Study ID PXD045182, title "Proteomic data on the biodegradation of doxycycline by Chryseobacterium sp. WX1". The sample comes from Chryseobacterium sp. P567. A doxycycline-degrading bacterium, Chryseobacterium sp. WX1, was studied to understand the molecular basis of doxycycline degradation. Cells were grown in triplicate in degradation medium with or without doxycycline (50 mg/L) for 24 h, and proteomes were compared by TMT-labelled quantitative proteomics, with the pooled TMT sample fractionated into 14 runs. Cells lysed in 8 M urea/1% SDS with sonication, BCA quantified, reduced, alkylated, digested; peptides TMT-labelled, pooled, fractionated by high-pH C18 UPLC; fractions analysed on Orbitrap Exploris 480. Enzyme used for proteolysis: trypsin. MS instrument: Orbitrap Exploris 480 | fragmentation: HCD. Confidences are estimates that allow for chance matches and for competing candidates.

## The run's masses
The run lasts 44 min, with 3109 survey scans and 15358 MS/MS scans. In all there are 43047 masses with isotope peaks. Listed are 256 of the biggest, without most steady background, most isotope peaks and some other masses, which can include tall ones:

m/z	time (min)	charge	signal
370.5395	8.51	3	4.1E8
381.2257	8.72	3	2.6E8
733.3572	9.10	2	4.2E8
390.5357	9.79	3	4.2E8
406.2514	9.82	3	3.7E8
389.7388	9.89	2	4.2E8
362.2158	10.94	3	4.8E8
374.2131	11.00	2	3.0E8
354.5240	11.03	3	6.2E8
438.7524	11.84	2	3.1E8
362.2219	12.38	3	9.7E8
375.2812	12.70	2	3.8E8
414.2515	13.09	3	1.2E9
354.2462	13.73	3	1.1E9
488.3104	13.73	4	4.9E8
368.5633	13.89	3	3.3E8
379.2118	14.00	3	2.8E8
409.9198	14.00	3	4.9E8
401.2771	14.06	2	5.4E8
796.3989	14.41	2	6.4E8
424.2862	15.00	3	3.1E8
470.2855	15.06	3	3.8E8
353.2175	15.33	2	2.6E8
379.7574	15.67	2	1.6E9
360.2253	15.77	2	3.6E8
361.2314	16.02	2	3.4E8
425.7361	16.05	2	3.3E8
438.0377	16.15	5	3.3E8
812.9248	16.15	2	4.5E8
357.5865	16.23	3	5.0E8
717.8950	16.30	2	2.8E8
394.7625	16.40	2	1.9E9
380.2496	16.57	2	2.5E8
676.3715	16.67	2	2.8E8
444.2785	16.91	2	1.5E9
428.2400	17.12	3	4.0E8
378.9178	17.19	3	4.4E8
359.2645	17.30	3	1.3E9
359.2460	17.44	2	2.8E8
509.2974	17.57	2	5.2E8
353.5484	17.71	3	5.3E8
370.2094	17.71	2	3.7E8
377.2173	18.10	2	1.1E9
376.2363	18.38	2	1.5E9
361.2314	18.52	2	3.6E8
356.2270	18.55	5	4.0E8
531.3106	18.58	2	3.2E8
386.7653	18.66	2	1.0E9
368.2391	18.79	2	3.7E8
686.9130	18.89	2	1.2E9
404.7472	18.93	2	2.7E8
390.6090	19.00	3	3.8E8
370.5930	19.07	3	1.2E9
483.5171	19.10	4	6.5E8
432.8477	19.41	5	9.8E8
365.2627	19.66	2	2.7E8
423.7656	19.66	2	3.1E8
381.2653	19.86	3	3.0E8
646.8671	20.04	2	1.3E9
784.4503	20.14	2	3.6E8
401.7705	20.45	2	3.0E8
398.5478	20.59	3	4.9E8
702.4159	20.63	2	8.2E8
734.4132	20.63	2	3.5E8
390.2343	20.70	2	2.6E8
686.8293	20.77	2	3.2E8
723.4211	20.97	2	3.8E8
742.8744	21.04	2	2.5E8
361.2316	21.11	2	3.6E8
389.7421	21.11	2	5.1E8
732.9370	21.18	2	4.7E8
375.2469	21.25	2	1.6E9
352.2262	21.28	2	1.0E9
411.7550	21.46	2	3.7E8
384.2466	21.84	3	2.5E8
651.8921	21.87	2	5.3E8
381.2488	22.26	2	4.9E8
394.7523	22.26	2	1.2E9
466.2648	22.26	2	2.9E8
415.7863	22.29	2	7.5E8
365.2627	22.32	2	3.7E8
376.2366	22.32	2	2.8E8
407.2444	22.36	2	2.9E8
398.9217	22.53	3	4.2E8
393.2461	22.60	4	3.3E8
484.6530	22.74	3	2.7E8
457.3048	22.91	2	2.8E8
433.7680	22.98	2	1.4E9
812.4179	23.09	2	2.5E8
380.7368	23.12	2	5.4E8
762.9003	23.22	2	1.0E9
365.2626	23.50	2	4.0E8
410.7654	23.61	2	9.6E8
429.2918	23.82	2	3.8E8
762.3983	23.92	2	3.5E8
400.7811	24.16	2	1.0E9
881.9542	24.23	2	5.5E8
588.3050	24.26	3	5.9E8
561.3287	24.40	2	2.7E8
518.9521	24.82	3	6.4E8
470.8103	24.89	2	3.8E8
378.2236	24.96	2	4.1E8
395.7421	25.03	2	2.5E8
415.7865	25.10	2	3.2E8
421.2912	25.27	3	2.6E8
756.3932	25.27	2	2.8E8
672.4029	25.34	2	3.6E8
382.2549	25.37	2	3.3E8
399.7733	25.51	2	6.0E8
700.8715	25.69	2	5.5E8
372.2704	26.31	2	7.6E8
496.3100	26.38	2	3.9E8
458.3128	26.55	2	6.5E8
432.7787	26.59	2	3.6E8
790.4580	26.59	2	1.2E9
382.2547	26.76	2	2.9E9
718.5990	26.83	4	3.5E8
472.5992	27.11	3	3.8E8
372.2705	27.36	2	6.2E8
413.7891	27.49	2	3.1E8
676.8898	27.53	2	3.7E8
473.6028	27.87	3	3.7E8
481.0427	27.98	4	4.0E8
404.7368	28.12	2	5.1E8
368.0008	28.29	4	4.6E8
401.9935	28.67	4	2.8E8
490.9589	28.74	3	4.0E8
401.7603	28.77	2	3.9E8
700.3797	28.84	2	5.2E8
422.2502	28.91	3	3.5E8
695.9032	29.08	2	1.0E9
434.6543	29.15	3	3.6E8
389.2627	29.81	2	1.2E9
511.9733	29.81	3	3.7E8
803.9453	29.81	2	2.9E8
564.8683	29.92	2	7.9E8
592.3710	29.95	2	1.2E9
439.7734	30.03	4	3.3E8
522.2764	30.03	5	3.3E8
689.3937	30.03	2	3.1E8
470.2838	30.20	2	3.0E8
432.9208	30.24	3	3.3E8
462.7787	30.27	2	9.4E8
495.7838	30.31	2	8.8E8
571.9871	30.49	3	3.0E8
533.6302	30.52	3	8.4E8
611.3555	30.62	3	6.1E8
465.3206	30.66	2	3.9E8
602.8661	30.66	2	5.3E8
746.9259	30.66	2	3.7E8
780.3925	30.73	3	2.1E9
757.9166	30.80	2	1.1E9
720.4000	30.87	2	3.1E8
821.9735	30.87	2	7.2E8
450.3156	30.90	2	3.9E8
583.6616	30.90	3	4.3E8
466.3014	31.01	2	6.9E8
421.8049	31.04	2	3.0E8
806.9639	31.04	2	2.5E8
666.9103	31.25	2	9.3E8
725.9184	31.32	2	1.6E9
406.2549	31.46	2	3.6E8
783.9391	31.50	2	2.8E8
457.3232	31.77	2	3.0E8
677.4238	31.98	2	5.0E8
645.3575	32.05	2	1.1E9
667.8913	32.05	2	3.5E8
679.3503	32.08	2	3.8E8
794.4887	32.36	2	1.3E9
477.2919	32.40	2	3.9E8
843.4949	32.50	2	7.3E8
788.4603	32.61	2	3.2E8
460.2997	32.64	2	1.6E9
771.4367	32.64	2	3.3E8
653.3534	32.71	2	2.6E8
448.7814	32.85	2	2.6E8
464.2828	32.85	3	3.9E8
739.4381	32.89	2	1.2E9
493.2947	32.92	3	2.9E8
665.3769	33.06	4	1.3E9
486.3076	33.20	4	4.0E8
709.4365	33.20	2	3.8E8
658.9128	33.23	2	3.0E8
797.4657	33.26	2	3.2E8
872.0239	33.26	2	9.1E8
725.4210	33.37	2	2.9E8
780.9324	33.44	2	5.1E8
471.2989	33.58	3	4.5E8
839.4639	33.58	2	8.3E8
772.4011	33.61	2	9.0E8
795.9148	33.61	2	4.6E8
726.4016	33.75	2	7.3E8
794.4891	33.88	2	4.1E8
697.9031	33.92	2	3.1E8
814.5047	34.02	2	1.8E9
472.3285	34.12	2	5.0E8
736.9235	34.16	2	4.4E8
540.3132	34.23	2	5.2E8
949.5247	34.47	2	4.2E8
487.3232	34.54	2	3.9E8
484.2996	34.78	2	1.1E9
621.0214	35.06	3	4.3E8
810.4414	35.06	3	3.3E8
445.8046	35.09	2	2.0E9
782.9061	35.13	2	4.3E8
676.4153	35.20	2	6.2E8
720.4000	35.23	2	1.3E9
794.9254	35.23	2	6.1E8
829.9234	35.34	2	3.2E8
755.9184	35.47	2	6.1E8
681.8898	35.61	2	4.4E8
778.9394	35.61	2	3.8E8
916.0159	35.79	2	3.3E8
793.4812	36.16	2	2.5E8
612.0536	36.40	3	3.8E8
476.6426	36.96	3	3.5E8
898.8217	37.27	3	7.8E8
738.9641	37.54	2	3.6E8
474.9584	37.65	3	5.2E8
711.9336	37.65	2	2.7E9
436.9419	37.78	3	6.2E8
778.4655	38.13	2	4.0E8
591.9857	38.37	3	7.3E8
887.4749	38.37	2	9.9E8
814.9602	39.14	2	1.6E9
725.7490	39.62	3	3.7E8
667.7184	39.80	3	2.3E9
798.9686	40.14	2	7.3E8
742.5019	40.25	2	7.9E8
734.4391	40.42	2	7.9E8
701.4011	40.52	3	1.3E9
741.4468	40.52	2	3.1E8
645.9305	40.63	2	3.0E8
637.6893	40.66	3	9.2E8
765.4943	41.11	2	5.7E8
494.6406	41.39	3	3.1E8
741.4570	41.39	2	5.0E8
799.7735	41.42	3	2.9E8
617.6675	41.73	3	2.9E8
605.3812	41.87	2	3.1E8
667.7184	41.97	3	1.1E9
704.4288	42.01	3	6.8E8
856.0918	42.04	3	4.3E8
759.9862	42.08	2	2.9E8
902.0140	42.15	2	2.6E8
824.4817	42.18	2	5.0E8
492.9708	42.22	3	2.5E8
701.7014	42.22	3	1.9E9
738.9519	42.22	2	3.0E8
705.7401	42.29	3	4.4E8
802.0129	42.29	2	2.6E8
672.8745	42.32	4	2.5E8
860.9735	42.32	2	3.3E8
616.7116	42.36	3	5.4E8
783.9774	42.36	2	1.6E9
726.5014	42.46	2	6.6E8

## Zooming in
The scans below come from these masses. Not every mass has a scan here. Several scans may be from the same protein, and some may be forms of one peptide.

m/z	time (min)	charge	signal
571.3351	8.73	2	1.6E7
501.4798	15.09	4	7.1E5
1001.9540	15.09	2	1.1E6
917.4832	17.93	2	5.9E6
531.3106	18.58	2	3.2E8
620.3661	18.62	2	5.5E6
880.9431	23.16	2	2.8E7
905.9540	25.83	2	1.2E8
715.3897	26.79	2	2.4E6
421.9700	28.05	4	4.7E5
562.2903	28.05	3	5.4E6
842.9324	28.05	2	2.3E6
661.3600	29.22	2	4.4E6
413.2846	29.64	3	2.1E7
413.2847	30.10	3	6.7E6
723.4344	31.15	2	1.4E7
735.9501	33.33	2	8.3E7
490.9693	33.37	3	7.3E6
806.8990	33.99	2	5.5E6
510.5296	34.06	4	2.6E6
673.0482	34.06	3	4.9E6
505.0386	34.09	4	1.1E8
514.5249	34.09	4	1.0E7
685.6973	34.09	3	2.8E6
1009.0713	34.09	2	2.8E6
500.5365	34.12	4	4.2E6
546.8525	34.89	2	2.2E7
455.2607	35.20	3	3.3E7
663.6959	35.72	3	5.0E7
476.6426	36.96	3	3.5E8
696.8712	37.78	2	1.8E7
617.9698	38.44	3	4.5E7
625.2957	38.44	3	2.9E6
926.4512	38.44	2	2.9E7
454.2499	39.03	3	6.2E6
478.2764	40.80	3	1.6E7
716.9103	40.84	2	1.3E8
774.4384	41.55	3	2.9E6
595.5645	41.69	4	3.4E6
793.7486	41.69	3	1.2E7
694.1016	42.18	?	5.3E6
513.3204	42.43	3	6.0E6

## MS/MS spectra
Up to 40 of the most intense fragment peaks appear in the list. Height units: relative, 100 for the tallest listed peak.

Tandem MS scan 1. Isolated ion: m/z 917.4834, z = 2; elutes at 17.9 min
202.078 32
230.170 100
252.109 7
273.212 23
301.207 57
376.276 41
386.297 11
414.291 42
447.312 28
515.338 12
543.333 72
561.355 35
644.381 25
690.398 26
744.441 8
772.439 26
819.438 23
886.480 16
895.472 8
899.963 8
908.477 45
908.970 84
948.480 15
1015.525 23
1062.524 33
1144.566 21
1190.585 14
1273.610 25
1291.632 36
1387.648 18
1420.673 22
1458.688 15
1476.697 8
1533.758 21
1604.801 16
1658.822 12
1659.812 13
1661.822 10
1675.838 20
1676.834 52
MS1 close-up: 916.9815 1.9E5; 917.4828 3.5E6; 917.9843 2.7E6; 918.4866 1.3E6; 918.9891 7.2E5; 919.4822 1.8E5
Candidate peptides:
#1 [TMT6plex]-ALETQNEEENAK[TMT6plex] (99%)
Peak assignments: 376.276 y1; 447.312 y2; 561.355 y3; 690.398 y4; 819.438 y5; 948.480 y6; 1062.524 y7; 1190.585 y8; 1291.632 y9; 1420.673 y10; 1533.758 y11; 301.207 b1; 414.291 b2; 543.333 b3; 644.381 b4; 772.439 b5; 886.480 b6; 1015.525 b7; 1144.566 b8; 1273.610 b9; 1387.648 b10; 1458.688 b11; 273.212 a1; 386.297 a2; 515.338 a3; 744.441 a5; 908.477 parent-H2O++; 908.970 parent-NH3++; 230.170 tag ion

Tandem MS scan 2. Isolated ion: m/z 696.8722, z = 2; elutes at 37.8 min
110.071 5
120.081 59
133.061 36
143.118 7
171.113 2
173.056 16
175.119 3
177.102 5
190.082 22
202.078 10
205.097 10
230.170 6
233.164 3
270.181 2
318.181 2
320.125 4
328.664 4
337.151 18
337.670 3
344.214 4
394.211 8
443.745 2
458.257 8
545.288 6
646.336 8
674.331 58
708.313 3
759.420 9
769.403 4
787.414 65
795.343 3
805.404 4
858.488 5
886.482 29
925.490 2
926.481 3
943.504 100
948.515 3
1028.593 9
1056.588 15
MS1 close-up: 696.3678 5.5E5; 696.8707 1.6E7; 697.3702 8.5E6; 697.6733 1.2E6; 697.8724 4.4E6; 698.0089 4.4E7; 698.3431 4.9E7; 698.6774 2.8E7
Candidate peptides:
#1 [TMT6plex]-NNSELVGIFGN (99%)
Peak assignments: 133.061 y1; 190.082 y2; 337.151 y3; 344.214 b1; 458.257 b2; 545.288 b3; 674.331 b4; 787.414 b5; 886.482 b6; 943.504 b7; 1056.588 b8; 173.056 y2-NH3; 320.125 y3-NH3; 769.403 b5-H2O; 925.490 b7-H2O; 926.481 b7-NH3; 646.336 a4; 759.420 a5; 858.488 a6; 1028.593 a8; 143.118 internal-GI-CO; 171.113 internal-GI; 177.102 internal-FG-CO; 205.097 internal-FG; 270.181 internal-LVG; 318.181 internal-GIF; 120.081 imm F; 230.170 tag ion

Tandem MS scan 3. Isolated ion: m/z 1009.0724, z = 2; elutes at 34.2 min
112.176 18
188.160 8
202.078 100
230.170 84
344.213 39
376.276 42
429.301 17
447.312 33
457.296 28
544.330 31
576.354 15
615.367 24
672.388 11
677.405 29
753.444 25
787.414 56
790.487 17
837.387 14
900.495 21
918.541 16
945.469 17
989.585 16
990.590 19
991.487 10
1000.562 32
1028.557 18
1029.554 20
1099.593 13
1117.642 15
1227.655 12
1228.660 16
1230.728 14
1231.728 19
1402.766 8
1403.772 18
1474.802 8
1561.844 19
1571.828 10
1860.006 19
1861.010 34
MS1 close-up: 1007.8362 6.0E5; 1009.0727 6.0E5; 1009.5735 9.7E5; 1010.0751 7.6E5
Candidate peptides:
#1 [TMT6plex]-NLSAGDIQAQLTEAK[TMT6plex] (99%)
Peak assignments: 376.276 y1; 447.312 y2; 576.354 y3; 677.405 y4; 790.487 y5; 918.541 y6; 989.585 y7; 1117.642 y8; 1230.728 y9; 1402.766 y11; 344.213 b1; 457.296 b2; 544.330 b3; 615.367 b4; 672.388 b5; 787.414 b6; 900.495 b7; 1028.557 b8; 1099.593 b9; 1227.655 b10; 429.301 a2; 1000.562 parent-NH3++; 230.170 tag ion; 990.590 y7 isotope; 1029.554 b8 isotope; 1228.660 b10 isotope; 1231.728 y9 isotope

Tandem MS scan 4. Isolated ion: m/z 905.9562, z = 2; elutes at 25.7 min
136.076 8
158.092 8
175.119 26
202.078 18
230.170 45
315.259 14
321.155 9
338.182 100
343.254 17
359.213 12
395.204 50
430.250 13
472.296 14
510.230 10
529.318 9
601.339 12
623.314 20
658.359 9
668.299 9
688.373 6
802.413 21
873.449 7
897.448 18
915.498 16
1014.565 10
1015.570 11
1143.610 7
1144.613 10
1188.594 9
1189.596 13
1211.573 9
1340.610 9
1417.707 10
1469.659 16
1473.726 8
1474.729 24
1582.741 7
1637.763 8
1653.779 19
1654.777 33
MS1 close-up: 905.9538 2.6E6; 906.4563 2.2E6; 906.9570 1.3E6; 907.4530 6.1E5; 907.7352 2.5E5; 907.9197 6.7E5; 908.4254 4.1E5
Candidate peptides:
#1 [TMT6plex]-IEESNIVETNDYR (99%)
Peak assignments: 175.119 y1; 338.182 y2; 668.299 y5; 343.254 b1; 472.296 b2; 601.339 b3; 688.373 b4; 802.413 b5; 915.498 b6; 1014.565 b7; 1143.610 b8; 1473.726 b11; 158.092 y1-NH3; 321.155 y2-NH3; 315.259 a1; 897.448 parent-NH3++; 136.076 imm Y; 230.170 tag ion; 1015.570 b7 isotope; 1144.613 b8 isotope

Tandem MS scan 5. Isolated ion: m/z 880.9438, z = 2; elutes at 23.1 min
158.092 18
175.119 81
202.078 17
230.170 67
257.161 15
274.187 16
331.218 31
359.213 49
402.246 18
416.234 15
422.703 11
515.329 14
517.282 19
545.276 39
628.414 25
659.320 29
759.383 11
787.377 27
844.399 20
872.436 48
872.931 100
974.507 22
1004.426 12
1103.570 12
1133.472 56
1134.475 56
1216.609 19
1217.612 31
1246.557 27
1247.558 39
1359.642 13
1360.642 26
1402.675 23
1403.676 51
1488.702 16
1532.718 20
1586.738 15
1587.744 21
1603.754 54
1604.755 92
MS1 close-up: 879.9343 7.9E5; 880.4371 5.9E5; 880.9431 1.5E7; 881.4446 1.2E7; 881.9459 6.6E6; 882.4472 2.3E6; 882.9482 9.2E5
Candidate peptides:
#1 [TMT6plex]-EGENQGC[Carbamidomethyl]EIIQVR (99%)
Peak assignments: 175.119 y1; 274.187 y2; 402.246 y3; 515.329 y4; 628.414 y5; 974.507 y8; 1216.609 y10; 1402.675 y12; 359.213 b1; 416.234 b2; 545.276 b3; 659.320 b4; 787.377 b5; 844.399 b6; 1004.426 b7; 1133.472 b8; 1246.557 b9; 1359.642 b10; 158.092 y1-NH3; 257.161 y2-NH3; 331.218 a1; 517.282 a3; 759.383 a5; 872.436 parent-NH3++; 230.170 tag ion; 872.931 parent-NH3++ isotope; 1134.475 b8 isotope; 1247.558 b9 isotope

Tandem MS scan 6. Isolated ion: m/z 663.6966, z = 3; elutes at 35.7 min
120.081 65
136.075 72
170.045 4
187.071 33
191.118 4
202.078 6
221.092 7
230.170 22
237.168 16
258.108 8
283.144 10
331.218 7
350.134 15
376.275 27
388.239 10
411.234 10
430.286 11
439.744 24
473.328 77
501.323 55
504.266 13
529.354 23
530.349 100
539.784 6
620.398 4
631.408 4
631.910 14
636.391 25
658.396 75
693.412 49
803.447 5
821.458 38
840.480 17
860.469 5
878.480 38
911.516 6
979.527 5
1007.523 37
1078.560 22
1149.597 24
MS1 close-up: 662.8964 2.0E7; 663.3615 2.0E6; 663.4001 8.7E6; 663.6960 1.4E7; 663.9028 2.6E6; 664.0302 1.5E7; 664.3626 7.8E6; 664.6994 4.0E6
Candidate peptides:
#1 [TMT6plex]-TVVEYGEAAFYGPK[TMT6plex] (99%)
Peak assignments: 376.275 y1; 473.328 y2; 237.168 y2++; 530.349 y3; 693.412 y4; 840.480 y5; 911.516 y6; 331.218 b1; 430.286 b2; 529.354 b3; 658.396 b4; 821.458 b5; 878.480 b6; 1007.523 b7; 1078.560 b8; 1149.597 b9; 803.447 b5-H2O; 860.469 b6-H2O; 979.527 a7; 187.071 internal-GE; 221.092 internal-YG; 258.108 internal-GEA; 350.134 internal-EYG; 120.081 imm F; 136.075 imm Y; 230.170 tag ion

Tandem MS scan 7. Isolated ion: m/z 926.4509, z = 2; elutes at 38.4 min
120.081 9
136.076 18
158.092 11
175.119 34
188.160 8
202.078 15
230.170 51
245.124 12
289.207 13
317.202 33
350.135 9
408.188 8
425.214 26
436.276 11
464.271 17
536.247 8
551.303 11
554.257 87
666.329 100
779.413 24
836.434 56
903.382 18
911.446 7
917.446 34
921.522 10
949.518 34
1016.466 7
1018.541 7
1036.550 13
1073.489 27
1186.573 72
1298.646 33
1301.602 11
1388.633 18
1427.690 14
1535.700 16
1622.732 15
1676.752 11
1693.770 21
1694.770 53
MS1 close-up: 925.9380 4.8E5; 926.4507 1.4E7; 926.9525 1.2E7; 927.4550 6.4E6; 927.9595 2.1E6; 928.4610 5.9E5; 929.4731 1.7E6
Candidate peptides:
#1 [TMT6plex]-SFSDLGISFDEYSR (99%)
Peak assignments: 175.119 y1; 425.214 y3; 554.257 y4; 903.382 y7; 1016.466 y8; 1073.489 y9; 1186.573 y10; 1301.602 y11; 1388.633 y12; 1535.700 y13; 317.202 b1; 464.271 b2; 551.303 b3; 666.329 b4; 779.413 b5; 836.434 b6; 949.518 b7; 1036.550 b8; 1298.646 b10; 1427.690 b11; 158.092 y1-NH3; 245.124 y2-NH3; 408.188 y3-NH3; 536.247 y4-H2O; 1018.541 b8-H2O; 289.207 a1; 436.276 a2; 921.522 a7; 917.446 parent-H2O++; 350.135 internal-FSD; 120.081 imm F; 136.076 imm Y; 230.170 tag ion

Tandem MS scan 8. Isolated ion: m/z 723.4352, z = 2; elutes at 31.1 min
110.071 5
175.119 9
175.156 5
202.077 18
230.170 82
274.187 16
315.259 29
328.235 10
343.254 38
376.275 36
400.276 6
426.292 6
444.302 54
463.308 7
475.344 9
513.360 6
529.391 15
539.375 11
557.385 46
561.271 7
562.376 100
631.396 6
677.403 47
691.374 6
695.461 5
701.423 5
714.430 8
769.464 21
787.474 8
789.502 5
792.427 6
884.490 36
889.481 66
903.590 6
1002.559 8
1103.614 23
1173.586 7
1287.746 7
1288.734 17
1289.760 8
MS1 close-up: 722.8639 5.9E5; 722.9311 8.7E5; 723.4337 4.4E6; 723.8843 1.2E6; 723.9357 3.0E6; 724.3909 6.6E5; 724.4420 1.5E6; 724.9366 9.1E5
Candidate peptides:
#1 [TMT6plex]-ITLPDN[Deamidated]SVK[TMT6plex] (99%)
Peak assignments: 376.275 y1; 475.344 y2; 562.376 y3; 677.403 y4; 792.427 y5; 889.481 y6; 1002.559 y7; 1103.614 y8; 343.254 b1; 444.302 b2; 557.385 b3; 769.464 b5; 884.490 b6; 426.292 b2-H2O; 539.375 b3-H2O; 315.259 a1; 529.391 a3; 714.430 parent-H2O++; 230.170 tag ion

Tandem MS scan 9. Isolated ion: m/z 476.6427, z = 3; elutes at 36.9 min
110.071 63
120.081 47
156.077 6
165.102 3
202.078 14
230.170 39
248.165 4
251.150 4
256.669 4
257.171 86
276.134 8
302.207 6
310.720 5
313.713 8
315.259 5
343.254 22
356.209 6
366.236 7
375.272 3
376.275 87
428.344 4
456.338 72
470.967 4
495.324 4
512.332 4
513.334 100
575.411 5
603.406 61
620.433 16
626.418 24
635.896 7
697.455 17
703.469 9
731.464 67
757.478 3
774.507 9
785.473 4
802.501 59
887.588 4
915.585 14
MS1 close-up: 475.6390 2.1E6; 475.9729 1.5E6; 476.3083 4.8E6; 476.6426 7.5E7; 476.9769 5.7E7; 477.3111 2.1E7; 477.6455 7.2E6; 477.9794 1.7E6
Candidate peptides:
#1 [TMT6plex]-LIFQALHK[TMT6plex] (99%)
Peak assignments: 376.275 y1; 513.334 y2; 257.171 y2++; 626.418 y3; 313.713 y3++; 697.455 y4; 343.254 b1; 456.338 b2; 603.406 b3; 731.464 b4; 802.501 b5; 915.585 b6; 495.324 y2-H2O; 785.473 b5-NH3; 315.259 a1; 428.344 a2; 575.411 a3; 703.469 a4; 774.507 a5; 887.588 a6; 470.967 parent-NH3+++; 251.150 internal-LH; 276.134 internal-FQ; 110.071 imm H; 120.081 imm F; 230.170 tag ion

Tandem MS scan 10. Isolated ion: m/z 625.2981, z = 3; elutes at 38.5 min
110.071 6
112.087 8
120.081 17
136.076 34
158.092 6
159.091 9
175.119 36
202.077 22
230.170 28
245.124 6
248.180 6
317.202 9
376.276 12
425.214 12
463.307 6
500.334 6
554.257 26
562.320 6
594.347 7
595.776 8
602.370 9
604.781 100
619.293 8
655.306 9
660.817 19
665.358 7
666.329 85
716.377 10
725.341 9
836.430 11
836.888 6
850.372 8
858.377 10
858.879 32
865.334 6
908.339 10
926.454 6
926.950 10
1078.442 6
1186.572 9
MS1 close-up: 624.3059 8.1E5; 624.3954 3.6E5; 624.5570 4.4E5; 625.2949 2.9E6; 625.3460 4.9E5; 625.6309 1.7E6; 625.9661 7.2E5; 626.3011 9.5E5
Candidate peptides:
#1 [TMT6plex]-SFSDLGISFDEYSR and a sodium ion in place of a proton (+21.982 Da), position not fixed by the fragments (40%)
Peak assignments: 175.119 y1; 425.214 y3; 554.257 y4; 604.781 y10++; 317.202 b1; 666.329 b4; 836.430 b6; 158.092 y1-NH3; 245.124 y2-NH3; 908.339 y7-NH3; 1078.442 y9-NH3; 595.776 y10-H2O++; 619.293 parent-H2O+++; 112.087 imm R-NH3; 120.081 imm F; 136.076 imm Y; 230.170 tag ion

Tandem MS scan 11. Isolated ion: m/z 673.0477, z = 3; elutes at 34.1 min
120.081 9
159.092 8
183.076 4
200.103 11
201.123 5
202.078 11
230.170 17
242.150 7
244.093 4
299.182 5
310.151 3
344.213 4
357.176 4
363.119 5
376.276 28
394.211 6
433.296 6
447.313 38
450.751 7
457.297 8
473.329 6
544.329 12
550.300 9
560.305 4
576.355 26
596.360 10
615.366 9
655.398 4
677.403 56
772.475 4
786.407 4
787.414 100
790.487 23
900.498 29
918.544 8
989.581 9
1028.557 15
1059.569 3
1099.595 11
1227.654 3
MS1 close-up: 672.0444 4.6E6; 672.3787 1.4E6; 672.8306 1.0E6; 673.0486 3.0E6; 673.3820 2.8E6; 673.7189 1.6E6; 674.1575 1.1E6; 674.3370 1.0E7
The same neutral mass as scan 3, at another charge and at about the same time. The peaks in common include scan 3's b10, y1, y2, y3, y4, y5, y6 and y7.
Candidate peptides:
#1 [TMT6plex]-NLSAGDIQAQLTEAK[TMT6plex] (99%)
Peak assignments: 376.276 y1; 447.313 y2; 576.355 y3; 677.403 y4; 790.487 y5; 918.544 y6; 989.581 y7; 344.213 b1; 457.297 b2; 544.329 b3; 615.366 b4; 787.414 b6; 900.498 b7; 1028.557 b8; 1099.595 b9; 1227.654 b10; 772.475 y5-H2O; 200.103 internal-QA; 201.123 internal-LS; 242.150 internal-IQ; 244.093 internal-AGD; 357.176 internal-DIQ; 230.170 tag ion

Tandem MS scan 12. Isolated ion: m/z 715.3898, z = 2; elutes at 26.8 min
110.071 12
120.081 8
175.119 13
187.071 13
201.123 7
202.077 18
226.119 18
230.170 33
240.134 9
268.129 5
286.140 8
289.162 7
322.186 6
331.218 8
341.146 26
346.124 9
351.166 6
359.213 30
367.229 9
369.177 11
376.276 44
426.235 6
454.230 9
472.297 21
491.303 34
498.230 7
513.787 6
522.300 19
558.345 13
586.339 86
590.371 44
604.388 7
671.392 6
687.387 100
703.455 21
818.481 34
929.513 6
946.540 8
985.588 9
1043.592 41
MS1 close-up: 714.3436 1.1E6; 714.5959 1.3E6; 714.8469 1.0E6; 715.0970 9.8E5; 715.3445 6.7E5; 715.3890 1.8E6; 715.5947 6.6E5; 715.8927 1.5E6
Candidate peptides:
#1 EGVTPQDIVDK[TMT6plex] (99%)
Peak assignments: 376.276 y1; 491.303 y2; 590.371 y3; 703.455 y4; 818.481 y5; 946.540 y6; 1043.592 y7; 522.300 y7++; 187.071 b2; 286.140 b3; 929.513 y6-NH3; 513.787 y7-NH3++; 268.129 b3-H2O; 369.177 b4-H2O; 341.146 internal-PQD; 426.235 internal-VTPQ; 454.230 internal-PQDI; 230.170 tag ion

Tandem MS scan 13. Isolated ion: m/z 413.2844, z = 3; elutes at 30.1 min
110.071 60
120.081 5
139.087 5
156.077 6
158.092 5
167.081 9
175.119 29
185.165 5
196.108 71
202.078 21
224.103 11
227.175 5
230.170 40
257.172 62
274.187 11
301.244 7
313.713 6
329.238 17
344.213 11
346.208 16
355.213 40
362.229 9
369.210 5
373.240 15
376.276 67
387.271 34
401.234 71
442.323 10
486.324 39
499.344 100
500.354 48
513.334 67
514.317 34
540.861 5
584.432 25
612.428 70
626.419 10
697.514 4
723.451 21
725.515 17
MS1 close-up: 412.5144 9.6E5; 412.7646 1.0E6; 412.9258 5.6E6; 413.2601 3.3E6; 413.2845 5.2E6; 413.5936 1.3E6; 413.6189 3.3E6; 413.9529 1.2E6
Candidate peptides:
#1 [TMT6plex]-VAVLIHK[TMT6plex] (90%)
Peak assignments: 376.276 y1; 513.334 y2; 257.172 y2++; 626.419 y3; 313.713 y3++; 329.238 b1; 499.344 b3; 612.428 b4; 725.515 b5; 301.244 a1; 584.432 a4; 697.514 a5; 227.175 internal-LI; 110.071 imm H; 230.170 tag ion

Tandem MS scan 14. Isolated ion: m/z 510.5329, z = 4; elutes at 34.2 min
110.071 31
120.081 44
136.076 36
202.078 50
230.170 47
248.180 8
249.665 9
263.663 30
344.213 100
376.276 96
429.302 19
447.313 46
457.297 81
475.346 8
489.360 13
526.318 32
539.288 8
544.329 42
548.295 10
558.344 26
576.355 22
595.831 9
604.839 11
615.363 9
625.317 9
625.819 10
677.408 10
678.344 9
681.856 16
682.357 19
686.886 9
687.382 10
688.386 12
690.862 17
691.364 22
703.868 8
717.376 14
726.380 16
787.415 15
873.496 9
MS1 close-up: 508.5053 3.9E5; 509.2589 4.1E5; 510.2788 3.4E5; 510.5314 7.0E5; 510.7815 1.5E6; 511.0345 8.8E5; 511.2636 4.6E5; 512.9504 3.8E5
Against scan 3, this peptide measures about 21.97 Da heavier. The peaks in common include that scan's b1, b2, b3, b4, y1, y2, y3 and y4.
Candidate peptides:
#1 [TMT6plex]-NLSAGDIQAQLTEAK[TMT6plex] plus a sodium ion in place of a proton (+21.982 Da), site not determined (90%)
Peak assignments: 376.276 y1; 447.313 y2; 576.355 y3; 677.408 y4; 344.213 b1; 457.297 b2; 544.329 b3; 615.363 b4; 558.344 y3-H2O; 526.318 b3-H2O; 429.302 a2; 230.170 tag ion

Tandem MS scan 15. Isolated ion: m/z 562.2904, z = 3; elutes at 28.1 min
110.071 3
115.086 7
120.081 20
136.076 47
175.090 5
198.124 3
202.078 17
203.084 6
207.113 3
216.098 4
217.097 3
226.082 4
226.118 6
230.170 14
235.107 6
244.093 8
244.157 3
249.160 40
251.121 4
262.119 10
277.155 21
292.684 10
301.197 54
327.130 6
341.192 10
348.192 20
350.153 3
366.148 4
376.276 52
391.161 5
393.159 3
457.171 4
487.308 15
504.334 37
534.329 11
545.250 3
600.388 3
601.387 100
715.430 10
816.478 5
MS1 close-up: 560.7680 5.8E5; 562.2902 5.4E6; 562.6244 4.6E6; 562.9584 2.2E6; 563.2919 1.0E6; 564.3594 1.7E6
Candidate peptides:
#1 IYAMFNETNPQK[TMT6plex] (99%)
Peak assignments: 376.276 y1; 504.334 y2; 601.387 y3; 301.197 y3++; 715.430 y4; 816.478 y5; 277.155 b2; 348.192 b3; 487.308 y2-NH3; 244.157 y2-NH3++; 292.684 y3-NH3++; 249.160 a2; 175.090 internal-AM-CO; 198.124 internal-PQ-CO; 203.084 internal-AM; 207.113 internal-YA-CO; 216.098 internal-TN; 226.082 internal-NE-H2O; 226.118 internal-PQ; 235.107 internal-YA; 244.093 internal-NE; 262.119 internal-FN; 350.153 internal-AMF; 366.148 internal-YAM; 391.161 internal-FNE; 393.159 internal-MFN; 120.081 imm F; 136.076 imm Y; 230.170 tag ion

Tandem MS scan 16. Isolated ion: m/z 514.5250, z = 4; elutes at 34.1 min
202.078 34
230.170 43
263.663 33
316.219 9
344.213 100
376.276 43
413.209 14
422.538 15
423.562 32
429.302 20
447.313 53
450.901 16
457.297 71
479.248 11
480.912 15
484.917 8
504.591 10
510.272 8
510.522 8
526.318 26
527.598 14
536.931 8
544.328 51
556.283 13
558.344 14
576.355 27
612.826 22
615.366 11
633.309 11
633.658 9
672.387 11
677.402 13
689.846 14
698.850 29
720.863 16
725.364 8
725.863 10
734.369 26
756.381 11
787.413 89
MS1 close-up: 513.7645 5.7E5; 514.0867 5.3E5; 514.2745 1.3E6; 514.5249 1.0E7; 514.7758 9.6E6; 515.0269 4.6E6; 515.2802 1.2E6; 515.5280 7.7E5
Relative to scan 3, the neutral mass is about 37.94 Da heavier. Recurring here: that scan's b2, b3, b4, b5, y1, y2, y3 and y4.
Candidate peptides:
#1 [TMT6plex]-NLSAGDIQAQLTEAK[TMT6plex] with a calcium ion in place of two protons (+37.947 Da); the site is not settled (90%)
Peak assignments: 376.276 y1; 447.313 y2; 576.355 y3; 677.402 y4; 720.863 y11++; 756.381 y12++; 344.213 b1; 457.297 b2; 544.328 b3; 615.366 b4; 672.387 b5; 558.344 y3-H2O; 526.318 b3-H2O; 316.219 a1; 429.302 a2; 510.272 parent-NH3++++; 230.170 tag ion; 510.522 parent-NH3++++ isotope

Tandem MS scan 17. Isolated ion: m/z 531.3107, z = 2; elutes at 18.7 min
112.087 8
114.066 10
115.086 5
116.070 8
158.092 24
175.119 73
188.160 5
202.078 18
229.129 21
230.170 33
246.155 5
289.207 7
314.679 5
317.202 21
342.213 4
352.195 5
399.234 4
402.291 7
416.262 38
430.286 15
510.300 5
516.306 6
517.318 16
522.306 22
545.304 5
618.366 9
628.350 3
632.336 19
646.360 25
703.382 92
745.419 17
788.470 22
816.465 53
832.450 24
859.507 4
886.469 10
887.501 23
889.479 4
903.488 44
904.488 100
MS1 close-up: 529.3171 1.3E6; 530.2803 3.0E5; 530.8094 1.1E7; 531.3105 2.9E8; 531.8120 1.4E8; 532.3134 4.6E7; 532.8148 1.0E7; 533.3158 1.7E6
Candidate peptides:
#1 [TMT6plex]-SISEGLAR (99%)
Peak assignments: 175.119 y1; 246.155 y2; 416.262 y4; 545.304 y5; 632.336 y6; 745.419 y7; 317.202 b1; 430.286 b2; 517.318 b3; 646.360 b4; 703.382 b5; 816.465 b6; 887.501 b7; 158.092 y1-NH3; 229.129 y2-NH3; 342.213 y3-NH3; 399.234 y4-NH3; 628.350 b4-H2O; 289.207 a1; 402.291 a2; 618.366 a4; 788.470 a6; 859.507 a7; 522.306 parent-H2O++; 112.087 imm R-NH3; 230.170 tag ion

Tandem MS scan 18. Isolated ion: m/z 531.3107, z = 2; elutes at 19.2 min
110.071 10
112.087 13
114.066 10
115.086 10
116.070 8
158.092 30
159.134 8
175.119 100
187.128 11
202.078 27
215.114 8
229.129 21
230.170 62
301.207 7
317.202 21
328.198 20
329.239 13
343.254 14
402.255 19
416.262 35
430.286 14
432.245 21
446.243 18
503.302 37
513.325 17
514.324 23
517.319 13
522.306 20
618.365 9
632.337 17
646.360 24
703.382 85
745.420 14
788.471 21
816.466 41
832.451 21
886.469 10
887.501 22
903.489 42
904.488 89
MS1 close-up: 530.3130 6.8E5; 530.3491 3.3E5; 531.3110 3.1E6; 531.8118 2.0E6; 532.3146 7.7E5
The same precursor as scan 17. Shared peaks include that scan's b4, b5, b6, b7, y1, y4, y6 and y7.
Candidate peptides:
#1 [TMT6plex]-SISEGLAR (99%)
Peak assignments: 175.119 y1; 416.262 y4; 632.337 y6; 745.420 y7; 317.202 b1; 430.286 b2; 517.319 b3; 646.360 b4; 703.382 b5; 816.466 b6; 887.501 b7; 158.092 y1-NH3; 229.129 y2-NH3; 618.365 a4; 788.471 a6; 522.306 parent-H2O++; 112.087 imm R-NH3; 230.170 tag ion

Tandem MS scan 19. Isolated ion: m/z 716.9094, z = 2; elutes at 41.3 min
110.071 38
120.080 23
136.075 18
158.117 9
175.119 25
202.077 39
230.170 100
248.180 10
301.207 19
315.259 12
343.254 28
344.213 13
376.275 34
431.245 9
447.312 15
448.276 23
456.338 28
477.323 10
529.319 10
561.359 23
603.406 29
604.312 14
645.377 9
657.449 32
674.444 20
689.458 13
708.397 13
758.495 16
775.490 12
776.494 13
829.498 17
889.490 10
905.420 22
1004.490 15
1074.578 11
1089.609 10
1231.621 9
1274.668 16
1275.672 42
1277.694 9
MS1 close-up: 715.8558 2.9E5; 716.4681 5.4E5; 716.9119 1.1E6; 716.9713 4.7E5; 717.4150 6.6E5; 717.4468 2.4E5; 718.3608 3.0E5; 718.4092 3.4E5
Candidate peptides:
#1 [TMT6plex]-NSLTALMNLAR (99%)
Peak assignments: 175.119 y1; 889.490 y8; 1089.609 y10; 344.213 b1; 431.245 b2; 645.377 b4; 829.498 b6; 1074.578 b8; 708.397 parent-NH3++; 230.170 tag ion

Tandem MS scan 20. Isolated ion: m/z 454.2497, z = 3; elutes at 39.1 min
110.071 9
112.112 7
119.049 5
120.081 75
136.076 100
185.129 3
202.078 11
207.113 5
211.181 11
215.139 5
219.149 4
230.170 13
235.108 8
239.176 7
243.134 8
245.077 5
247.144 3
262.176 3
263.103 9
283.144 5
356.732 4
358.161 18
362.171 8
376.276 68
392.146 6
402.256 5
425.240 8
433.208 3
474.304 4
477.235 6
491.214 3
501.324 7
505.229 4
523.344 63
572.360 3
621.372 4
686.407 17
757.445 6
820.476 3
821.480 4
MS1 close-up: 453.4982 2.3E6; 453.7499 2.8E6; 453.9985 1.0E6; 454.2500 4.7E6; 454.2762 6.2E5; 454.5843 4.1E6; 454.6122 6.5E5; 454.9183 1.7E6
Candidate peptides:
#1 LEDFVAYFK[TMT6plex] (80%)
#2 IEDFVAYFK[TMT6plex] (20%)
Mass alone cannot separate the I and L versions.
Peak assignments, taking the likeliest candidate: 376.276 y1; 523.344 y2; 262.176 y2++; 686.407 y3; 757.445 y4; 243.134 b2; 358.161 b3; 505.229 b4; 215.139 a2; 477.235 a4; 207.113 internal-AY-CO; 219.149 internal-FV-CO; 235.108 internal-AY; 245.077 internal-ED; 247.144 internal-FV; 263.103 internal-DF; 362.171 internal-DFV; 392.146 internal-EDF; 433.208 internal-DFVA; 491.214 internal-EDFV; 120.081 imm F; 136.076 imm Y; 230.170 tag ion

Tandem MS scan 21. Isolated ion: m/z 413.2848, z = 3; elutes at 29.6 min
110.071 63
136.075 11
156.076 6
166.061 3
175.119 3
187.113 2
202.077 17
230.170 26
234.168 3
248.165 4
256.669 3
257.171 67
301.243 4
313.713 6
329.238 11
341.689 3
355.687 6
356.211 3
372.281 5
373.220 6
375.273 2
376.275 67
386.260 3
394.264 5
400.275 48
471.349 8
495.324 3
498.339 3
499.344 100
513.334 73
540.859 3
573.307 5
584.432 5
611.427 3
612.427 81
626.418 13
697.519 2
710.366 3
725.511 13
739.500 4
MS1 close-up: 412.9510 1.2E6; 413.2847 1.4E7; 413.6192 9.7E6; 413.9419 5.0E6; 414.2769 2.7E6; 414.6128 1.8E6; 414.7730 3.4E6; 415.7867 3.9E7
Same precursor as scan 13. Recurring here: that scan's b3, b4, b5, y1, y2, y2++, y3 and y3++.
Candidate peptides:
#1 [TMT6plex]-VAVLIHK[TMT6plex] (99%)
Peak assignments: 376.275 y1; 513.334 y2; 257.171 y2++; 626.418 y3; 313.713 y3++; 739.500 y4; 329.238 b1; 400.275 b2; 499.344 b3; 612.427 b4; 725.511 b5; 495.324 y2-H2O; 301.243 a1; 372.281 a2; 471.349 a3; 584.432 a4; 697.519 a5; 110.071 imm H; 230.170 tag ion

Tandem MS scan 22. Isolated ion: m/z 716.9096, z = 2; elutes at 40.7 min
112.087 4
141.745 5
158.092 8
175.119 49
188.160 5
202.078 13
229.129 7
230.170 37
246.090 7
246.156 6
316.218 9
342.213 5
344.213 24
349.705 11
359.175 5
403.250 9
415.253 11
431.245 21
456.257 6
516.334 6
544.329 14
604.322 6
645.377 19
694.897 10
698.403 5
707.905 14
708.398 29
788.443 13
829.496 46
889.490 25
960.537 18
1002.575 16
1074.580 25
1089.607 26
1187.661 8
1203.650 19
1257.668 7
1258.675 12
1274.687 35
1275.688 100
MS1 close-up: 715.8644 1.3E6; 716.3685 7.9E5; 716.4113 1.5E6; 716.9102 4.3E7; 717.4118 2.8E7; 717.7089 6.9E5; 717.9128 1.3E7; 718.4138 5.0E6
The same precursor as scan 19. Recurring here: scan 19's b1, b2, b4, b6, b8, y1, y8 and y10.
Candidate peptides:
#1 [TMT6plex]-NSLTALMNLAR (99%)
Peak assignments: 175.119 y1; 246.156 y2; 604.322 y5; 788.443 y7; 889.490 y8; 1002.575 y9; 1089.607 y10; 344.213 b1; 431.245 b2; 544.329 b3; 645.377 b4; 829.496 b6; 960.537 b7; 1074.580 b8; 1187.661 b9; 158.092 y1-NH3; 229.129 y2-NH3; 342.213 y3-NH3; 456.257 y4-NH3; 698.403 b5-H2O; 316.218 a1; 403.250 a2; 516.334 a3; 707.905 parent-H2O++; 708.398 parent-NH3++; 246.090 internal-MN; 359.175 internal-LMN; 112.087 imm R-NH3; 230.170 tag ion

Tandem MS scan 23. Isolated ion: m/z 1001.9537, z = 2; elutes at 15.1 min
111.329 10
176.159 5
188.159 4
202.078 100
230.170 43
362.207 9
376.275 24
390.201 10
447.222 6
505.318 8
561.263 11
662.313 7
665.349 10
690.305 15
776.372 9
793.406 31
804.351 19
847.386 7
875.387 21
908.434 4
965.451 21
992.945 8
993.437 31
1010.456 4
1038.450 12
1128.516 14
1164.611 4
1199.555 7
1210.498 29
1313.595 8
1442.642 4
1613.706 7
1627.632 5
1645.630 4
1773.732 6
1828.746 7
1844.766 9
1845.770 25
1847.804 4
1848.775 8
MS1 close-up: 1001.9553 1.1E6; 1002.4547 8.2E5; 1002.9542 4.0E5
Candidate peptides:
#1 [TMT6plex]-C[Carbamidomethyl]GNENAYGDQC[Carbamidomethyl]EK[TMT6plex] (99%)
Peak assignments: 376.275 y1; 505.318 y2; 665.349 y3; 793.406 y4; 908.434 y5; 965.451 y6; 1128.516 y7; 1199.555 y8; 1313.595 y9; 1442.642 y10; 1613.706 y12; 390.201 b1; 447.222 b2; 561.263 b3; 690.305 b4; 804.351 b5; 875.387 b6; 1038.450 b7; 1210.498 b9; 1627.632 b12; 362.207 a1; 662.313 a4; 847.386 a6; 1010.456 a7; 992.945 parent-H2O++; 993.437 parent-NH3++; 230.170 tag ion

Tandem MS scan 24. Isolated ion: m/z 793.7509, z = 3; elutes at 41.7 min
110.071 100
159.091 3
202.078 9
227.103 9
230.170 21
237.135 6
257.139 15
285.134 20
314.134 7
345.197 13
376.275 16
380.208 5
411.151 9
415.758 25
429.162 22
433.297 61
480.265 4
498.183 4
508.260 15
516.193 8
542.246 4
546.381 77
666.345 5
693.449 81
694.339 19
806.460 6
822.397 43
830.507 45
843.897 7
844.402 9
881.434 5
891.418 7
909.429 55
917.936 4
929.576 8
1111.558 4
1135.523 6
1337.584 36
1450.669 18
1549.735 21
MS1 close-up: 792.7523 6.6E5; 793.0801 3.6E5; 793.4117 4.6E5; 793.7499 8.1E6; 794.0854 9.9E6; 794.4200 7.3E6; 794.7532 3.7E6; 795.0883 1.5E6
Candidate peptides:
#1 [TMT6plex]-DYWQSPESDLVHFIGK[TMT6plex] (99%)
Peak assignments: 376.275 y1; 433.297 y2; 546.381 y3; 693.449 y4; 830.507 y5; 415.758 y5++; 929.576 y6; 345.197 b1; 508.260 b2; 694.339 b3; 822.397 b4; 909.429 b5; 1135.523 b7; 1337.584 b9; 1450.669 b10; 1549.735 b11; 843.897 b12++; 891.418 b5-H2O; 480.265 a2; 666.345 a3; 881.434 a5; 227.103 internal-PE; 237.135 internal-VH; 257.139 internal-HF-CO; 285.134 internal-HF; 314.134 internal-SPE; 429.162 internal-PESD; 542.246 internal-PESDL; 110.071 imm H; 159.091 imm W; 230.170 tag ion; 844.402 b12++ isotope

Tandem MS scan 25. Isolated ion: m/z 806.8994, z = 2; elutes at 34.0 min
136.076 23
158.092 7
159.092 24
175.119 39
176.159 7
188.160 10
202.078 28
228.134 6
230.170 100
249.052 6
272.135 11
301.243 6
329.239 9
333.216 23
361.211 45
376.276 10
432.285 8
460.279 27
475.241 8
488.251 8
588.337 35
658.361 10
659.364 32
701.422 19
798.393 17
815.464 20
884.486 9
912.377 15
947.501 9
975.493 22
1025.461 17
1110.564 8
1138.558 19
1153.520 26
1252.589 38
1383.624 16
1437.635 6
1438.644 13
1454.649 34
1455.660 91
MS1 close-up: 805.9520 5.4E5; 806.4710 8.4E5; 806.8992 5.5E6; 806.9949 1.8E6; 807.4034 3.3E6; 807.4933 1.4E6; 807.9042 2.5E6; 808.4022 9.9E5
Candidate peptides:
#1 [TMT6plex]-MVQLNC[Carbamidomethyl]YWNR (99%)
Peak assignments: 175.119 y1; 475.241 y3; 912.377 y6; 1025.461 y7; 1153.520 y8; 1252.589 y9; 361.211 b1; 460.279 b2; 588.337 b3; 701.422 b4; 815.464 b5; 975.493 b6; 1138.558 b7; 158.092 y1-NH3; 272.135 y2-NH3; 333.216 a1; 432.285 a2; 947.501 a6; 1110.564 a7; 798.393 parent-NH3++; 228.134 internal-VQ; 136.076 imm Y; 159.092 imm W; 230.170 tag ion

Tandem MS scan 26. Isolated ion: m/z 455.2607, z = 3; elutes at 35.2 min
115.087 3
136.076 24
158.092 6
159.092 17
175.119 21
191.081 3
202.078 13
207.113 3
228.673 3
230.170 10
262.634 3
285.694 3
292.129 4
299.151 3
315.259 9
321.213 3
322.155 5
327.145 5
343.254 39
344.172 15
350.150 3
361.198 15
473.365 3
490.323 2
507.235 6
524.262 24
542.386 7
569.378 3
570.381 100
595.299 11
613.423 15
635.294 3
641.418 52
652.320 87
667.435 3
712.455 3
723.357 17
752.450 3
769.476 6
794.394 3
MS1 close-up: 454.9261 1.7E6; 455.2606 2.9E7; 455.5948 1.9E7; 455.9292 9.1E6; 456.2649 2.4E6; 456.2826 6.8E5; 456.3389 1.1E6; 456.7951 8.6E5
Candidate peptides:
#1 [TMT6plex]-ILNAAGAYWR (99%)
Peak assignments: 175.119 y1; 361.198 y2; 524.262 y3; 262.634 y3++; 595.299 y4; 652.320 y5; 723.357 y6; 794.394 y7; 343.254 b1; 570.381 b3; 641.418 b4; 712.455 b5; 769.476 b6; 158.092 y1-NH3; 344.172 y2-NH3; 507.235 y3-NH3; 635.294 y5-NH3; 752.450 b6-NH3; 315.259 a1; 542.386 a3; 613.423 a4; 292.129 internal-GAY; 322.155 internal-YW-CO; 350.150 internal-YW; 136.076 imm Y; 159.092 imm W; 230.170 tag ion

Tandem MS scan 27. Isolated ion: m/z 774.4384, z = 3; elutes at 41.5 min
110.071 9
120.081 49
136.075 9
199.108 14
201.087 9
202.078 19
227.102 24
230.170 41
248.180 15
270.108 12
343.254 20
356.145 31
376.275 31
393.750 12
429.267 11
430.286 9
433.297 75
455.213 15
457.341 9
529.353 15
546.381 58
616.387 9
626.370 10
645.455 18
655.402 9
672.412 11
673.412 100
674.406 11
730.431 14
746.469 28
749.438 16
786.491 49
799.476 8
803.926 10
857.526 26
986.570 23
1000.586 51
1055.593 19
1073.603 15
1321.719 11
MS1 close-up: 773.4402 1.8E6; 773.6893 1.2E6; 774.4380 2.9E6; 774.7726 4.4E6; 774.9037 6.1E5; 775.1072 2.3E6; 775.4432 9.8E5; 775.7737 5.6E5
Candidate peptides:
#1 [TMT6plex]-TVVSGIAESFTPEEVIGK[TMT6plex] (99%)
Peak assignments: 376.275 y1; 433.297 y2; 546.381 y3; 645.455 y4; 1000.586 y7; 430.286 b2; 529.353 b3; 616.387 b4; 673.412 b5; 786.491 b6; 857.526 b7; 986.570 b8; 1073.603 b9; 1321.719 b11; 655.402 b5-H2O; 1055.593 b9-H2O; 199.108 internal-TP; 201.087 internal-AE; 227.102 internal-PE; 356.145 internal-PEE; 455.213 internal-PEEV; 120.081 imm F; 230.170 tag ion

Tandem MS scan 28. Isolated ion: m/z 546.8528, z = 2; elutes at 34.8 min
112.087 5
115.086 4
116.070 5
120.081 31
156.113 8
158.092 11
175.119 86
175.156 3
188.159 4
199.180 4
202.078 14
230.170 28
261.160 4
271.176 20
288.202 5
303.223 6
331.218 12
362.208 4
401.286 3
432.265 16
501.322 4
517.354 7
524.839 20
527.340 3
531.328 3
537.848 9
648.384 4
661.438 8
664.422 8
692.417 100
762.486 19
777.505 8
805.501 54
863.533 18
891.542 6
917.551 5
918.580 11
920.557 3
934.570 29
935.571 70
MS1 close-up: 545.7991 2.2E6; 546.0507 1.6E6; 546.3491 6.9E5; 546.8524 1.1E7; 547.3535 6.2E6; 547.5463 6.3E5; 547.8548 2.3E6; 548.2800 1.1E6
Candidate peptides:
#1 [TMT6plex]-TTIFIIR (70%)
Peak assignments: 175.119 y1; 288.202 y2; 401.286 y3; 661.438 y5; 762.486 y6; 331.218 b1; 432.265 b2; 692.417 b4; 805.501 b5; 918.580 b6; 158.092 y1-NH3; 271.176 y2-NH3; 531.328 y4-NH3; 527.340 b3-H2O; 303.223 a1; 517.354 a3; 664.422 a4; 777.505 a5; 537.848 parent-H2O++; 261.160 internal-IF; 362.208 internal-TIF; 112.087 imm R-NH3; 120.081 imm F; 230.170 tag ion

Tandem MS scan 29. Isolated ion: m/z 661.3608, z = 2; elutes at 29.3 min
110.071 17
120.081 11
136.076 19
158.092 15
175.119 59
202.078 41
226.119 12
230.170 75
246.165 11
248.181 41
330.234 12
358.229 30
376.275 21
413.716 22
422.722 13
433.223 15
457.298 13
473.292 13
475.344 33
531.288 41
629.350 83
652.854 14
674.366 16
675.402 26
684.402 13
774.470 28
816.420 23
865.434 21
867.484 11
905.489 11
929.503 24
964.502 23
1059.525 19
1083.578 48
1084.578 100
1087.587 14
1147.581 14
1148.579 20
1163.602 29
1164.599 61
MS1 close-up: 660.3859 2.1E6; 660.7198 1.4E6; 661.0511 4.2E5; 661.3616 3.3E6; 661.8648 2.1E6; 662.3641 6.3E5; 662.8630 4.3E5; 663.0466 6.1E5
Candidate peptides:
#1 [TMT6plex]-QVFAVMQNR (90%)
Peak assignments: 175.119 y1; 865.434 y7; 433.223 y7++; 964.502 y8; 358.229 b1; 457.298 b2; 675.402 b4; 774.470 b5; 158.092 y1-NH3; 330.234 a1; 652.854 parent-NH3++; 120.081 imm F; 230.170 tag ion

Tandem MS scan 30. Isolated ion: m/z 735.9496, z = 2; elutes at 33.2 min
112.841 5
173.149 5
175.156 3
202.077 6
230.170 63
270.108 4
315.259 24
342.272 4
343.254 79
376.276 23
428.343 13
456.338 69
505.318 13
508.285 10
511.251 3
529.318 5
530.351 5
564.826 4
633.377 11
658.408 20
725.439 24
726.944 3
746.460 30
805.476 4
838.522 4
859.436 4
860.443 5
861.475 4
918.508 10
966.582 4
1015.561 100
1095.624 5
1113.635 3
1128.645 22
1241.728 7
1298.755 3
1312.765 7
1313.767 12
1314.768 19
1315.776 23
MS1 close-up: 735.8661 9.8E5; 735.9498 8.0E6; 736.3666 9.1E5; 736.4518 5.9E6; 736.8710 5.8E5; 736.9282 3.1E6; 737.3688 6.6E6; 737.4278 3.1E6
Candidate peptides:
#1 [TMT6plex]-LLPGDLQEK[TMT6plex] (99%)
Peak assignments: 376.276 y1; 505.318 y2; 633.377 y3; 746.460 y4; 918.508 y6; 1015.561 y7; 508.285 y7++; 1128.645 y8; 564.826 y8++; 343.254 b1; 456.338 b2; 725.439 b5; 838.522 b6; 966.582 b7; 1095.624 b8; 315.259 a1; 428.343 a2; 726.944 parent-H2O++; 270.108 internal-PGD; 511.251 internal-PGDLQ; 230.170 tag ion

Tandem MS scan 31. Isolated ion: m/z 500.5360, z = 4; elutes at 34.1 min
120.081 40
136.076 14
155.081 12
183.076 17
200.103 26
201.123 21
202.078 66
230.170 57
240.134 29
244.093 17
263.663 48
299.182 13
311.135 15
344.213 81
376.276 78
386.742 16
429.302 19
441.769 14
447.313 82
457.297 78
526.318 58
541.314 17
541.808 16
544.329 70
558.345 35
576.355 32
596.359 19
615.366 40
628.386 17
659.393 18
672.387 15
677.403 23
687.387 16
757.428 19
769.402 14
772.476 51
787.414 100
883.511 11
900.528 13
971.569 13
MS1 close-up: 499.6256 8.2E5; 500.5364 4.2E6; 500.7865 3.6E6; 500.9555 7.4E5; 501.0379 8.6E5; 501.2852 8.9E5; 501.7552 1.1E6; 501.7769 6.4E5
Candidate peptides: no reliable match

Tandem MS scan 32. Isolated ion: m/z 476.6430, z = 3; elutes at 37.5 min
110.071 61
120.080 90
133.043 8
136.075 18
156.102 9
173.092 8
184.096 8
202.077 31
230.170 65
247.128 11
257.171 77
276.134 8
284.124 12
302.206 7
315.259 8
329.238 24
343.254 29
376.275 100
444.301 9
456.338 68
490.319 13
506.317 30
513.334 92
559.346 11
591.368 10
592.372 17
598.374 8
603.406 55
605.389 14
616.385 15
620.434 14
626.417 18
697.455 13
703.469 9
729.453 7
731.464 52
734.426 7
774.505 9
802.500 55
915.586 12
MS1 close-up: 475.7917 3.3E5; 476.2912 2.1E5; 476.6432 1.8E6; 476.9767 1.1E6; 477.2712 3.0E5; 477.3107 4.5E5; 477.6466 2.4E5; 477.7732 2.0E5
The same precursor as scan 9. The peaks in common include scan 9's b4, b5, b6, y1, y2, y2++, y3 and y4.
Candidate peptides:
#1 [TMT6plex]-LIFQALHK[TMT6plex] (99%)
Peak assignments: 376.275 y1; 513.334 y2; 257.171 y2++; 626.417 y3; 697.455 y4; 343.254 b1; 456.338 b2; 603.406 b3; 731.464 b4; 802.500 b5; 915.586 b6; 315.259 a1; 703.469 a4; 774.505 a5; 276.134 internal-FQ; 110.071 imm H; 120.080 imm F; 230.170 tag ion

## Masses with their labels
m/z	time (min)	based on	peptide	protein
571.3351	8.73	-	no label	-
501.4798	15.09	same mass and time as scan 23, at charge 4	[TMT6plex]-C[Carbamidomethyl]GNENAYGDQC[Carbamidomethyl]EK[TMT6plex]	metG
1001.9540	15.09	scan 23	[TMT6plex]-C[Carbamidomethyl]GNENAYGDQC[Carbamidomethyl]EK[TMT6plex]	metG
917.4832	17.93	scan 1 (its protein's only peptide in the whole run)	[TMT6plex]-ALETQNEEENAK[TMT6plex]	coaBC (rests on one peptide)
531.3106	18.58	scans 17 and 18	[TMT6plex]-SISEGLAR	thrS
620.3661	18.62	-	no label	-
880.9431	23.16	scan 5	[TMT6plex]-EGENQGC[Carbamidomethyl]EIIQVR	Transketolase (A0A411DMD5)
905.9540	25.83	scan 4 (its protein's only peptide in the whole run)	[TMT6plex]-IEESNIVETNDYR	ABC transporter ATPase (A0AAD0Z0R7) (rests on one peptide)
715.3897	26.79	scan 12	EGVTPQDIVDK[TMT6plex]	metG
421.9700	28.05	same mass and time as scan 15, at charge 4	IYAMFNETNPQK[TMT6plex]	Transketolase (A0A411DMD5)
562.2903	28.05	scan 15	IYAMFNETNPQK[TMT6plex]	Transketolase (A0A411DMD5)
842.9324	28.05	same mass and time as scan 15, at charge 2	IYAMFNETNPQK[TMT6plex]	Transketolase (A0A411DMD5)
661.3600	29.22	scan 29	[TMT6plex]-QVFAVMQNR	Gfo/Idh/MocA family oxidoreductase (A0AAD0YW37)
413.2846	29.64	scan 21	[TMT6plex]-VAVLIHK[TMT6plex]	metG
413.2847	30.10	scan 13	[TMT6plex]-VAVLIHK[TMT6plex]	metG
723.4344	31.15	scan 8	[TMT6plex]-ITLPDN[Deamidated]SVK[TMT6plex]	thrS
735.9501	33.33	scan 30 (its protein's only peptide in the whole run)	[TMT6plex]-LLPGDLQEK[TMT6plex]	SDR family oxidoreductase (A0AAD0YYM3) (rests on one peptide)
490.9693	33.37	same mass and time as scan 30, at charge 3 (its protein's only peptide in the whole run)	[TMT6plex]-LLPGDLQEK[TMT6plex]	SDR family oxidoreductase (A0AAD0YYM3) (rests on one peptide)
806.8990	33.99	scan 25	[TMT6plex]-MVQLNC[Carbamidomethyl]YWNR	Gfo/Idh/MocA family oxidoreductase (A0AAD0YW37)
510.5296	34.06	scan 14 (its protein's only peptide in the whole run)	[TMT6plex]-NLSAGDIQAQLTEAK[TMT6plex] with a sodium ion in place of a proton (+21.982 Da); the site is not settled	rpmC (rests on one peptide)
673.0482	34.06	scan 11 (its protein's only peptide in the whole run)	[TMT6plex]-NLSAGDIQAQLTEAK[TMT6plex]	rpmC (rests on one peptide)
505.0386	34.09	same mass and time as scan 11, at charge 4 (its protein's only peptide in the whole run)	[TMT6plex]-NLSAGDIQAQLTEAK[TMT6plex]	rpmC (rests on one peptide)
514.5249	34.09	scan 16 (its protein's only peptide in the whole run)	[TMT6plex]-NLSAGDIQAQLTEAK[TMT6plex] with a calcium ion in place of two protons (+37.947 Da); the site is not settled	rpmC (rests on one peptide)
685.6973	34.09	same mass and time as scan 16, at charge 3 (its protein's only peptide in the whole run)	[TMT6plex]-NLSAGDIQAQLTEAK[TMT6plex], carrying a calcium ion in place of two protons (+37.947 Da) at an undetermined site	rpmC (rests on one peptide)
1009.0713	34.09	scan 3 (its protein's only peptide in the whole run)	[TMT6plex]-NLSAGDIQAQLTEAK[TMT6plex]	rpmC (rests on one peptide)
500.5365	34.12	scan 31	no label	-
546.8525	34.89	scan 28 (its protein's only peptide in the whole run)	[TMT6plex]-TTIFIIR (uncertain)	Mechanosensitive ion channel (A0A411DIW5), if the peptide is right (rests on one peptide)
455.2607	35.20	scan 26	[TMT6plex]-ILNAAGAYWR	thrS
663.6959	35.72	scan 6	[TMT6plex]-TVVEYGEAAFYGPK[TMT6plex]	thrS
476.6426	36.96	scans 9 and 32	[TMT6plex]-LIFQALHK[TMT6plex]	Gfo/Idh/MocA family oxidoreductase (A0AAD0YW37)
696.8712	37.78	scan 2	[TMT6plex]-NNSELVGIFGN	metG
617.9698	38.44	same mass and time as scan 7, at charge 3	[TMT6plex]-SFSDLGISFDEYSR	metG
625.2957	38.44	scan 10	[TMT6plex]-SFSDLGISFDEYSR and a sodium ion in place of a proton (+21.982 Da), position not fixed by the fragments (only a guess)	metG, if the peptide is right
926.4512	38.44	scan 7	[TMT6plex]-SFSDLGISFDEYSR	metG
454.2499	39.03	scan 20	LEDFVAYFK[TMT6plex] (I or L uncertain)	thrS
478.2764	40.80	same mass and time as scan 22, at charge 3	[TMT6plex]-NSLTALMNLAR	metG
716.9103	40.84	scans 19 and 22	[TMT6plex]-NSLTALMNLAR	metG
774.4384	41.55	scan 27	[TMT6plex]-TVVSGIAESFTPEEVIGK[TMT6plex]	a variant or close relative of metG
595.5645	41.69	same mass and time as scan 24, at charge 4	[TMT6plex]-DYWQSPESDLVHFIGK[TMT6plex]	metG
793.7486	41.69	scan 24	[TMT6plex]-DYWQSPESDLVHFIGK[TMT6plex]	metG
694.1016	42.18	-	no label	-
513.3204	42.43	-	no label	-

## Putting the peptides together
- Scans 2, 7, 12, 13, 19, 21, 22, 23, 24 and 27: 8 peptides of Methionine--tRNA ligase (metG, A0A411DLZ0, Chryseobacterium indologenes) or of its close relatives. Scan 10 may belong here too.
- Scans 5 and 15: 2 peptides of Transketolase (EU348_10100, A0A411DMD5, Chryseobacterium indologenes). These scans cover residues 244-256 and 794-805 of its 810 residues.
- Scans 6, 8, 17, 18, 20 and 26: 5 peptides of Threonine--tRNA ligase (thrS, A0A411DN11, Chryseobacterium indologenes). These scans cover residues 4-12, 26-33, 195-204, 457-470 and 626-634 of its 639 residues.
- Scans 9, 25, 29 and 32: 3 peptides of Gfo/Idh/MocA family oxidoreductase (EG352_10395, A0AAD0YW37, Chryseobacterium indologenes). These scans cover residues 108-115, 118-126 and 148-157 of its 341 residues.